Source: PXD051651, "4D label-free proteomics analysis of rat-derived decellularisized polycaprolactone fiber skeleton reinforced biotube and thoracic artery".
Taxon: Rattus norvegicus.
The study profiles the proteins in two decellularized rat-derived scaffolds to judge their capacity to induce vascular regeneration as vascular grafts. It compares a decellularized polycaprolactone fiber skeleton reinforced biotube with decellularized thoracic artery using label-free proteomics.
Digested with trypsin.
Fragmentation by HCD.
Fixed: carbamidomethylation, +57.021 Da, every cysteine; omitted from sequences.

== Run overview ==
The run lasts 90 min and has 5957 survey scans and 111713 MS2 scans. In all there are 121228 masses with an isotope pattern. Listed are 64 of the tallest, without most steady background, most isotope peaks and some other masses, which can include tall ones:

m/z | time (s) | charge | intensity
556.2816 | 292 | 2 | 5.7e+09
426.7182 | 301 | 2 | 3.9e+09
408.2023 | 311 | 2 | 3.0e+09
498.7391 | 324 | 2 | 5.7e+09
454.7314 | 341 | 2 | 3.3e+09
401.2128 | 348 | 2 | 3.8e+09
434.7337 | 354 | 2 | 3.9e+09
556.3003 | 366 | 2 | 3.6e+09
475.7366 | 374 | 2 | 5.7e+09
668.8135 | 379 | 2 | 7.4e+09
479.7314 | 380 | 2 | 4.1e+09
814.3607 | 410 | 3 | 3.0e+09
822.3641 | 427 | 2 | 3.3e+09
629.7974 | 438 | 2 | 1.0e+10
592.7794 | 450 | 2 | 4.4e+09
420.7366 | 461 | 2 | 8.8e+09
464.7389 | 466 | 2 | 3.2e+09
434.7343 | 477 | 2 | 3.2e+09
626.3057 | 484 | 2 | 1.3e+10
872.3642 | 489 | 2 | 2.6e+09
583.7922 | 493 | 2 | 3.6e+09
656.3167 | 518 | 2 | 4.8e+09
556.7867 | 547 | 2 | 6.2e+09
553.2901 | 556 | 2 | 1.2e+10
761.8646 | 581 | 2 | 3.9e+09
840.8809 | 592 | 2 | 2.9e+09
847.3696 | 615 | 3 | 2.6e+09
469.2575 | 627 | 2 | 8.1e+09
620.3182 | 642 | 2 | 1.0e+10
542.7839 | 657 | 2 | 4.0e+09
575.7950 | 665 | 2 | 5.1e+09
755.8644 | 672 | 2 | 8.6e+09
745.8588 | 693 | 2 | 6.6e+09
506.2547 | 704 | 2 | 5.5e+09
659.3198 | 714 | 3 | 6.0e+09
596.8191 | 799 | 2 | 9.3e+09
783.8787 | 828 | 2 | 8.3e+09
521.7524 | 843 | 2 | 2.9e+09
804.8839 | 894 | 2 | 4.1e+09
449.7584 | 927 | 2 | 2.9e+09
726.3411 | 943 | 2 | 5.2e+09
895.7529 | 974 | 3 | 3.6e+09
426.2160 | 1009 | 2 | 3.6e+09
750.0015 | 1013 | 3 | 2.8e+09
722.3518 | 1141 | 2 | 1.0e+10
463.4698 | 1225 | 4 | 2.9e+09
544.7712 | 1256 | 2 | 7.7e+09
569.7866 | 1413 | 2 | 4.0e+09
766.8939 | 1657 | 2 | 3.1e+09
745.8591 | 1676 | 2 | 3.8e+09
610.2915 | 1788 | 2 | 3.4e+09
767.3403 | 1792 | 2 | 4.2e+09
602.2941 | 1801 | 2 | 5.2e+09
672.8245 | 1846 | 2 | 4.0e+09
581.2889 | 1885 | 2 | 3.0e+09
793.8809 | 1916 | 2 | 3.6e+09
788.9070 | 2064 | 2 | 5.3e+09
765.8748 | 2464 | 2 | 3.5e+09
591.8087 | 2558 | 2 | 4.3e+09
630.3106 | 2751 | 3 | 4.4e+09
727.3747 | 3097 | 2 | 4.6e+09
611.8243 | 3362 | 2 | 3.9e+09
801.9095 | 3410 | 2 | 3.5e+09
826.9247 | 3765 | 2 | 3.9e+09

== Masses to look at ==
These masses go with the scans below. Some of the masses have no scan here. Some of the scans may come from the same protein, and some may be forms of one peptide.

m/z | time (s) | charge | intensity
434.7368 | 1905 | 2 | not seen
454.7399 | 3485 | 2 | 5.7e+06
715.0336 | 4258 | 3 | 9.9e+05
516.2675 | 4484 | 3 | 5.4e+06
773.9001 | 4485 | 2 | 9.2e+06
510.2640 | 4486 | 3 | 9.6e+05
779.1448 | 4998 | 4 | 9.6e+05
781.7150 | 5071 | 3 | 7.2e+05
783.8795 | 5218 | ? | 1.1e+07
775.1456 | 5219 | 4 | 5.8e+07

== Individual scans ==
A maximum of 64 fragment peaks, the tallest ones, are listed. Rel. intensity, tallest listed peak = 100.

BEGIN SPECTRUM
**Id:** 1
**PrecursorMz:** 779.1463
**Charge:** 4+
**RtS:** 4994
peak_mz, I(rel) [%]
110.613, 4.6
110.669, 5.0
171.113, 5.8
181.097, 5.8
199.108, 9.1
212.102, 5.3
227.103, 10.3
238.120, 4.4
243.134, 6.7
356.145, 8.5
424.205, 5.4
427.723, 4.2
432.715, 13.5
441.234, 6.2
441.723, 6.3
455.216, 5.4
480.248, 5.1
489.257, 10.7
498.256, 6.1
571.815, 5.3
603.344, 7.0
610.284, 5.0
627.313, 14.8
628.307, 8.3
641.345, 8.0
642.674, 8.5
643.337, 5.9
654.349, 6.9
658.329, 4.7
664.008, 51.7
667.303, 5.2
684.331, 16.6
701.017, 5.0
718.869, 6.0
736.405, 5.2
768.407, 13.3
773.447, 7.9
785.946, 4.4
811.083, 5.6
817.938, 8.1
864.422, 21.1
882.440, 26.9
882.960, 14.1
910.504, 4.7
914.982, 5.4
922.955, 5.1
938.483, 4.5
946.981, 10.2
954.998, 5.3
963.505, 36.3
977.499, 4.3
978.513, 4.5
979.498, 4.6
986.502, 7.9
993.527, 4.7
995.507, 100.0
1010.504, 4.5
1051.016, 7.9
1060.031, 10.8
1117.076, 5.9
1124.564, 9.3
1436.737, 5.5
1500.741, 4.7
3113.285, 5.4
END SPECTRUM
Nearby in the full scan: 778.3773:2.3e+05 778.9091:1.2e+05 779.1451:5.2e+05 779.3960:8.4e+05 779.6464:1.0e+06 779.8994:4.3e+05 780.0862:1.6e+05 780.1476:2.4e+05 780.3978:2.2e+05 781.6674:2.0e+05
Putative peptide: NPSTNLGPTLEPEEVVEHLM(+15.99)HGILTNQK
Estimated confidence: confident
Alternatives: nothing close
Labelled peaks:
| m/z | ion |
|---|---|
| 171.11 | LG internal |
| 181.10 | PT-H2O internal |
| 199.11 | PT internal |
| 212.10 | b2 |
| 227.10 | EP internal |
| 243.13 | LE internal |
| 356.15 | EPE internal |
| 441.23 | PTLE internal |
| 455.22 | PEEV internal |
| 603.34 | y5 |
| 610.28 | b6-NH3 |
| 627.31 | b6 |
| 654.35 | y11 2+ |
| 664.01 | y17 3+ |
| 667.30 | b7-NH3 |
| 684.33 | b7 |
| 718.87 | y12 2+ |
| 736.41 | y13-CH4SO 2+ |
| 768.41 | y13 2+ |
| 773.45 | y7 |
| 817.94 | y14 2+ |
| 864.42 | b9-H2O |
| 882.44 | b9 |
| 910.50 | y8 |
| 914.98 | y16-CH4SO 2+ |
| 938.48 | y16-NH3 2+ |
| 946.98 | y16 2+ |
| 977.50 | b10-H2O |
| 986.50 | y17-H2O 2+ |
| 995.51 | b10 |
| 1051.02 | y18-H2O 2+ |
| 1060.03 | y18 2+ |
| 1124.56 | b11 |
| 1436.74 | y12 |

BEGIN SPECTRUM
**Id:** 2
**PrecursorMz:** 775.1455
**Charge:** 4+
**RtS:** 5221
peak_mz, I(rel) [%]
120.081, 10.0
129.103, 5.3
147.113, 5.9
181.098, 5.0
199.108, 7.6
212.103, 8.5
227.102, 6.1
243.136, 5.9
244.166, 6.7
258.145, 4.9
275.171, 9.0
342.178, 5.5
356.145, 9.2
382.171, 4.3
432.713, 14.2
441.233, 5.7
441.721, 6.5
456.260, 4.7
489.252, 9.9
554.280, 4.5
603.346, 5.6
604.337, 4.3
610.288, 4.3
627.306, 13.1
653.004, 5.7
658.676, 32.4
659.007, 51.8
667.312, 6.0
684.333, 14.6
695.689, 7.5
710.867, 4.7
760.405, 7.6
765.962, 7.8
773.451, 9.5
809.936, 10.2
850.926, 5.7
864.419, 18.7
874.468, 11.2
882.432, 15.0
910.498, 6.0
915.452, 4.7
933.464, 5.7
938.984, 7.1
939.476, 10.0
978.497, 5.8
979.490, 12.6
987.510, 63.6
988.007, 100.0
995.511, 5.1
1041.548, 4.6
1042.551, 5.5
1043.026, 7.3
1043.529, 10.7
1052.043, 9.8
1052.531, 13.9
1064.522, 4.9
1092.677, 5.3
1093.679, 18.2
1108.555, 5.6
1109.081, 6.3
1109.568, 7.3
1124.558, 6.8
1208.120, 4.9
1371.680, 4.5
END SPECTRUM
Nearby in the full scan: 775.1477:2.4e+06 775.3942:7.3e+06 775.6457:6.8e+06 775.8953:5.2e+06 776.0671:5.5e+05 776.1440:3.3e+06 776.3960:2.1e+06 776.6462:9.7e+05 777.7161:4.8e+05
Compared with scan 1, this peptide measures about 16.00 Da lighter. Shared peaks include that scan's b2, b6, b7, b9, b10, b11, y5 and y7. Moved by the same mass, divided by the ion's charge: that scan's y12 2+ to 710.87, y13 2+ to 760.41, y14 2+ to 809.94, y16 2+ to 938.98, y17 3+ to 658.68.
Putative peptide: NPSTNLGPTLEPEEVVEHLMHGILTNQK
Estimated confidence: confident
Alternatives: nothing close
Labelled peaks:
| m/z | ion |
|---|---|
| 129.10 | y1-H2O |
| 147.11 | y1 |
| 181.10 | PT-H2O internal |
| 199.11 | PT internal |
| 212.10 | b2 |
| 227.10 | EP internal |
| 243.14 | LE internal |
| 258.15 | y2-NH3 |
| 275.17 | y2 |
| 356.15 | EPE internal |
| 382.17 | b4-H2O |
| 441.23 | PTLE internal |
| 554.28 | PEEVV internal |
| 603.35 | y5 |
| 610.29 | b6-NH3 |
| 627.31 | b6 |
| 658.68 | y17 3+ |
| 659.01 | y17 3+ 13C |
| 667.31 | b7-NH3 |
| 684.33 | b7 |
| 710.87 | y12 2+ |
| 760.41 | y13 2+ |
| 773.45 | y7 |
| 809.94 | y14 2+ |
| 864.42 | b9-H2O |
| 874.47 | y15 2+ |
| 882.43 | b9 |
| 938.98 | y16 2+ |
| 978.50 | b10-NH3 |
| 987.51 | y17 2+ |
| 988.01 | y17 2+ 13C |
| 995.51 | b10 |
| 1041.55 | y9 |
| 1042.55 | y9 13C |
| 1043.03 | y18-H2O 2+ |
| 1043.53 | y18-NH3 2+ |
| 1124.56 | b11 |

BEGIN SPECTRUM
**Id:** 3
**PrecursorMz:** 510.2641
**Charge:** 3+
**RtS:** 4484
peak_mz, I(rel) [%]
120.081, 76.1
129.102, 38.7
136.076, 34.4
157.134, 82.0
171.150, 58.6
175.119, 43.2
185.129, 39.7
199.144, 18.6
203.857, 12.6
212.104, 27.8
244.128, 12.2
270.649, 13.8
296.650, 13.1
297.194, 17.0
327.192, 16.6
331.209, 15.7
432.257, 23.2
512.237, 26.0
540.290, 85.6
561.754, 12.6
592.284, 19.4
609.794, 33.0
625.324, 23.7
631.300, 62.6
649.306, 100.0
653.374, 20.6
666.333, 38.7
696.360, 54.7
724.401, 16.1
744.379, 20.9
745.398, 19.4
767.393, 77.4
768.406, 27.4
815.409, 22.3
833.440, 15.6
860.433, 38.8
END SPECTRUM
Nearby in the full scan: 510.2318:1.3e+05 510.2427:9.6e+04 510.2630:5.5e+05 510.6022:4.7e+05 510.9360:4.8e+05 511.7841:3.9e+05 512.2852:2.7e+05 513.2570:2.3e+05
Putative peptide: ALT(-18.01)DELAALGCTGVR
Estimated confidence: tentative
Alternatives: ALTD(-18.01)ELAALGCTGVR [doubtful]; ALTDE(-18.01)LAALGCTGVR [doubtful]
Labelled peaks, assuming the first:
| m/z | ion |
|---|---|
| 157.13 | a2 |
| 175.12 | y1 |
| 185.13 | b2 |
| 296.65 | y5 2+ |
| 331.21 | y3 |
| 432.26 | y4 |
| 512.24 | b5 |
| 592.28 | y5 |
| 625.32 | b6 |
| 631.30 | y6-H2O |
| 649.31 | y6 |
| 696.36 | b7 |
| 744.38 | y7-H2O |
| 767.39 | b8 |
| 815.41 | y8-H2O |
| 833.44 | y8 |

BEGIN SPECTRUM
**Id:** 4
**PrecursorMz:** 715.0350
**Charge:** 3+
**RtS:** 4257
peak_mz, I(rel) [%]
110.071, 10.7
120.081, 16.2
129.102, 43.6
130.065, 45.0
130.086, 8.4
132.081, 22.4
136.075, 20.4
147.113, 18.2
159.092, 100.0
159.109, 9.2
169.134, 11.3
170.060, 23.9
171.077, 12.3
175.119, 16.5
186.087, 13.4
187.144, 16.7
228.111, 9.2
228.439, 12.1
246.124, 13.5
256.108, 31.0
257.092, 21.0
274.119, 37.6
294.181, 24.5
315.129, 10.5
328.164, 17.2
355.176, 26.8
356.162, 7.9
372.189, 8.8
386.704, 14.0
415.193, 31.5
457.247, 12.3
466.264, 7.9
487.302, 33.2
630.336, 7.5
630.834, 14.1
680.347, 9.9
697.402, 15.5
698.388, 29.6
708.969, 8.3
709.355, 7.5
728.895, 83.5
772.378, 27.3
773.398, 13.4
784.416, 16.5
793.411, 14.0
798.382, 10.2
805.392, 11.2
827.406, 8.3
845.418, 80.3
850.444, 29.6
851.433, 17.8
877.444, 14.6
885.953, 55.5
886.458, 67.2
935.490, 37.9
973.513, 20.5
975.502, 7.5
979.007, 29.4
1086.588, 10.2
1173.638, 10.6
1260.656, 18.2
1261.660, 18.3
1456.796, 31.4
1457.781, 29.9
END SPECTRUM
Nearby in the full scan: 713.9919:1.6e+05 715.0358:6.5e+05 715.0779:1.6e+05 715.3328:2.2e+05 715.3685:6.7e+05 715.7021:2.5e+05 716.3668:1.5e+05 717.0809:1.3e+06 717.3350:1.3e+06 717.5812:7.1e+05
Putative peptide: WSVANEPVSSLKPAGYYFK
Estimated confidence: confident
Alternatives: nothing close
Labelled peaks:
| m/z | ion |
|---|---|
| 120.08 | imm F |
| 129.10 | y1-H2O |
| 130.09 | y1-NH3 |
| 136.08 | imm Y |
| 147.11 | y1 |
| 159.09 | imm W |
| 186.09 | AN internal |
| 246.12 | a2 |
| 256.11 | b2-H2O |
| 274.12 | b2 |
| 294.18 | y2 |
| 315.13 | ANE internal |
| 355.18 | b3-H2O |
| 372.19 | SVAN internal |
| 457.25 | y3 |
| 630.83 | y11 2+ |
| 709.36 | prec-NH3 3+ |
| 728.90 | y13 2+ |
| 784.42 | y14-H2O 2+ |
| 793.41 | y14 2+ |
| 845.42 | y7 |
| 850.44 | y15 2+ |
| 877.44 | y16-NH3 2+ |
| 885.95 | y16 2+ |
| 886.46 | y16 2+ 13C |
| 935.49 | y17 2+ |
| 973.51 | y8 |
| 979.01 | y18 2+ |
| 1086.59 | y9 |
| 1173.64 | y10 |
| 1260.66 | y11 |
| 1261.66 | y11 13C |
| 1456.80 | y13 |

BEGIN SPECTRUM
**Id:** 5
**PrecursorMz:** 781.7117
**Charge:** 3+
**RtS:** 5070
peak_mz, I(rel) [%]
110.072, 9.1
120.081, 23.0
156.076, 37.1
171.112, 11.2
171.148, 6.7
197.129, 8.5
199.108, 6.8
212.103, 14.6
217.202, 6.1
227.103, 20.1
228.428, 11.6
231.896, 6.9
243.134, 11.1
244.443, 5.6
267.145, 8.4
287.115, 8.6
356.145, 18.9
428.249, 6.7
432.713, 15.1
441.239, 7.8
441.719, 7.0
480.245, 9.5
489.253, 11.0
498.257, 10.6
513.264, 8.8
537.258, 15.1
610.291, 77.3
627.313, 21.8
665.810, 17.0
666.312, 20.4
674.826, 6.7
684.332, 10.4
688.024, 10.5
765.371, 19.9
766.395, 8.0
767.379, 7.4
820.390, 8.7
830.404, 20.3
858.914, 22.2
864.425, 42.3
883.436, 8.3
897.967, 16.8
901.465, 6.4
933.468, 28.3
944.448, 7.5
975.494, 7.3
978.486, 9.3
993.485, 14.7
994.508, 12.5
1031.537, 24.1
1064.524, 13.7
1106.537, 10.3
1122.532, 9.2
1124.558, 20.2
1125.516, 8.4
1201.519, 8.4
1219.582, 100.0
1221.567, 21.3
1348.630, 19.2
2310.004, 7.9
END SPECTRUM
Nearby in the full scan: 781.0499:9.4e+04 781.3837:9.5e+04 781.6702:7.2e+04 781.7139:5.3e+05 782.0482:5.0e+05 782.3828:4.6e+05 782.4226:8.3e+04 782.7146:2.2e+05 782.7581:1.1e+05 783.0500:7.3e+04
Relative to scan 2, this peptide measures about 754.44 Da lighter. Shared peaks include that scan's b2, b6, b7 and b11. Moved by the same mass, divided by the ion's charge: that scan's y9 to 287.12 (y2 here), y17 2+ to 610.29 (y10 2+ here).
Putative peptide: NPSTNLGPTLEPEEVVEHLMH
Estimated confidence: confident
Alternatives: nothing close
Labelled peaks:
| m/z | ion |
|---|---|
| 110.07 | imm H |
| 156.08 | y1 |
| 171.11 | LG internal |
| 199.11 | PT internal |
| 212.10 | b2 |
| 227.10 | EP internal |
| 243.13 | LE internal |
| 287.12 | y2 |
| 356.15 | EPE internal |
| 513.26 | PSTNL internal |
| 537.26 | y4 |
| 610.29 | y10 2+ |
| 627.31 | b6 |
| 665.81 | y11-H2O 2+ |
| 666.31 | y5 |
| 674.83 | y11 2+ |
| 684.33 | b7 |
| 765.37 | y6 |
| 830.40 | y14 2+ |
| 858.91 | y15 2+ |
| 864.43 | y7 |
| 978.49 | b10-NH3 |
| 993.49 | y8 |
| 1106.54 | b11-H2O |
| 1122.53 | y9 |
| 1124.56 | b11 |
| 1219.58 | y10 |
| 1348.63 | y11 |

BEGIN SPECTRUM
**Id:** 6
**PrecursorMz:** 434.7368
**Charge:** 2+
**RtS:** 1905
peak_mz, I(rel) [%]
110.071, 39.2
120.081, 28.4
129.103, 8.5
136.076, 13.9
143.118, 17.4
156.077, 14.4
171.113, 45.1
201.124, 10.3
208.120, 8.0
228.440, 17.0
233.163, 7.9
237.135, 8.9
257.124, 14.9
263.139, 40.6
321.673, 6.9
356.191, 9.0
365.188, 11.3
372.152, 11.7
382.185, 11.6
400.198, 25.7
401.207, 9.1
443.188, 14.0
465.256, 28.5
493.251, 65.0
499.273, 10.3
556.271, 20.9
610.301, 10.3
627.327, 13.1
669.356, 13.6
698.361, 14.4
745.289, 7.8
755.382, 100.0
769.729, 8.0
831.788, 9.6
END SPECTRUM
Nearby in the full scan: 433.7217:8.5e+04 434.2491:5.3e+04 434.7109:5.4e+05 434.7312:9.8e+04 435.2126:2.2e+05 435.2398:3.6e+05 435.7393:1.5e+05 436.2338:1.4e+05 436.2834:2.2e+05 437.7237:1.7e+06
Putative peptide: LGAQVHPF
Estimated confidence: confident
Alternatives: nothing close
Labelled peaks:
| m/z | ion |
|---|---|
| 110.07 | imm H |
| 120.08 | imm F |
| 143.12 | a2 |
| 171.11 | b2 |
| 237.14 | VH internal |
| 257.12 | GAQ internal |
| 263.14 | y2 |
| 356.19 | GAQV internal |
| 382.19 | y3-H2O |
| 400.20 | y3 |
| 499.27 | y4 |
| 610.30 | y5-NH3 |
| 627.33 | y5 |
| 698.36 | y6 |
| 755.38 | y7 |

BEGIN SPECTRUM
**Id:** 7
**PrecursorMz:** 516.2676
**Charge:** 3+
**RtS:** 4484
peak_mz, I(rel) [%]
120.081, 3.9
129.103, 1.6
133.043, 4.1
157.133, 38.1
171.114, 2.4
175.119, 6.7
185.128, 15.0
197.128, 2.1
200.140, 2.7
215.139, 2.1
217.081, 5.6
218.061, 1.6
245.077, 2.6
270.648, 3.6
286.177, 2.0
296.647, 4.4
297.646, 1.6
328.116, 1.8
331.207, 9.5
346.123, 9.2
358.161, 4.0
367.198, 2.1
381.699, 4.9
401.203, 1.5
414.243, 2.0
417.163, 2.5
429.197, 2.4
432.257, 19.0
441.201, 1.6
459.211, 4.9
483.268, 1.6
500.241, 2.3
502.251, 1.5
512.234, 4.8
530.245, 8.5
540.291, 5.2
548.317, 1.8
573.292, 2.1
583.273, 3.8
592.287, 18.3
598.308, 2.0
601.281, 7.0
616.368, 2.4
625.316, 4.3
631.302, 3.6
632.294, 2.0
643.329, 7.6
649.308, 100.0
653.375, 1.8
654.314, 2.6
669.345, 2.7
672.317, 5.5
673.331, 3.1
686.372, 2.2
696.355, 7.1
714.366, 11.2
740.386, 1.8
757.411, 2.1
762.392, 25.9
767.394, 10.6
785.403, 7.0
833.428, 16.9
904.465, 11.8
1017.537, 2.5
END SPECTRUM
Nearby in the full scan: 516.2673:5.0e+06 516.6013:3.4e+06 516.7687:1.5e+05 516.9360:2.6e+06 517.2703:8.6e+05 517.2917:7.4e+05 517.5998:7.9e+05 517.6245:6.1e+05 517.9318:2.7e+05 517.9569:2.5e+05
Putative peptide: ALTDELAALGCTGVR
Estimated confidence: confident
Alternatives: nothing close
Labelled peaks:
| m/z | ion |
|---|---|
| 133.04 | imm C(cam) |
| 157.13 | a2 |
| 171.11 | LG internal |
| 175.12 | y1 |
| 185.13 | b2 |
| 197.13 | LT-H2O internal |
| 215.14 | LT internal |
| 217.08 | TD internal |
| 218.06 | GC internal |
| 245.08 | DE internal |
| 286.18 | b3 |
| 296.65 | y5 2+ |
| 328.12 | TDE-H2O internal |
| 331.21 | y3 |
| 346.12 | TDE internal |
| 358.16 | DEL internal |
| 381.70 | y7 2+ |
| 401.20 | b4 |
| 414.24 | y4-H2O |
| 429.20 | DELA internal |
| 432.26 | y4 |
| 459.21 | LTDE internal |
| 502.25 | a5 |
| 512.23 | b5-H2O |
| 530.25 | b5 |
| 592.29 | y5 |
| 625.32 | b6-H2O |
| 643.33 | b6 |
| 649.31 | y6 |
| 686.37 | a7 |
| 696.36 | b7-H2O |
| 714.37 | b7 |
| 757.41 | a8 |
| 762.39 | y7 |
| 767.39 | b8-H2O |
| 785.40 | b8 |
| 833.43 | y8 |
| 904.47 | y9 |

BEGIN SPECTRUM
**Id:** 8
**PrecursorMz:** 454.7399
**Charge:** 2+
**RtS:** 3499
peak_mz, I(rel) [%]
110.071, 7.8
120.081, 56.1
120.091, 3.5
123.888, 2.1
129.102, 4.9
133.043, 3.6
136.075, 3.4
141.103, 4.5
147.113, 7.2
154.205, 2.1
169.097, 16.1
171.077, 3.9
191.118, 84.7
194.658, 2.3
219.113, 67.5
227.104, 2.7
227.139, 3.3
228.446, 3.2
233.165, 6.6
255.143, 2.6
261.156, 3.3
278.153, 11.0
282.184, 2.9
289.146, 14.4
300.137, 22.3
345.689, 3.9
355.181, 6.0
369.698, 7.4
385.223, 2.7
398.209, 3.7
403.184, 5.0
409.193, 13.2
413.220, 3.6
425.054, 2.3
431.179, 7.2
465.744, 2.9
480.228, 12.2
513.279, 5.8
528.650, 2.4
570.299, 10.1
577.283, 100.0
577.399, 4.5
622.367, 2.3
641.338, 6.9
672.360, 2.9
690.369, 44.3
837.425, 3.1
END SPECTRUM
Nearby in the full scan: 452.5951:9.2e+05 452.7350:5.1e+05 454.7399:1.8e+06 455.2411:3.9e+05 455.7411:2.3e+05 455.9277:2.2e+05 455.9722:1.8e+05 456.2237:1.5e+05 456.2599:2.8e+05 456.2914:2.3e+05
Putative peptide: AFLPAMMK
Estimated confidence: confident
Alternatives: nothing close
Labelled peaks:
| m/z | ion |
|---|---|
| 120.08 | imm F |
| 129.10 | y1-H2O |
| 141.10 | PA-CO internal |
| 147.11 | y1 |
| 169.10 | PA internal |
| 191.12 | a2 |
| 219.11 | b2 |
| 278.15 | y2 |
| 282.18 | LPA internal |
| 289.15 | y5 2+ |
| 300.14 | PAM internal |
| 345.69 | y6 2+ |
| 409.19 | y3 |
| 413.22 | LPAM internal |
| 431.18 | PAMM internal |
| 480.23 | y4 |
| 577.28 | y5 |
| 690.37 | y6 |
| 837.43 | y7 |

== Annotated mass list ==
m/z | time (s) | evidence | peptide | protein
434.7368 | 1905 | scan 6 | LGAQVHPF | Hsd17b11
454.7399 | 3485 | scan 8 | AFLPAMMK | Hsd17b11
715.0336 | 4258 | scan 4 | WSVANEPVSSLKPAGYYFK | Gusb
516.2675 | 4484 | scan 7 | ALTDELAALGCTGVR | Hsd17b11
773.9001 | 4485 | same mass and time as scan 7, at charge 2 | ALTDELAALGCTGVR | Hsd17b11
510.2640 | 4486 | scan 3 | ALT(-18.01)DELAALGCTGVR (site uncertain) | Hsd17b11
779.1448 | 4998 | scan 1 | NPSTNLGPTLEPEEVVEHLM(+15.99)HGILTNQK | Hsd17b11
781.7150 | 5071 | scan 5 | NPSTNLGPTLEPEEVVEHLMH | Hsd17b11
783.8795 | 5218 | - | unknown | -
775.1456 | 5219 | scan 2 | NPSTNLGPTLEPEEVVEHLMHGILTNQK | Hsd17b11

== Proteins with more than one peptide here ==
- Scans 1, 2, 3, 5, 6, 7 and 8: 5 peptides of Estradiol 17-beta-dehydrogenase 11 (Hsd17b11, Q6AYS8). These scans cover residues 83-90, 154-161, 198-212 and 228-255 of its 298 residues.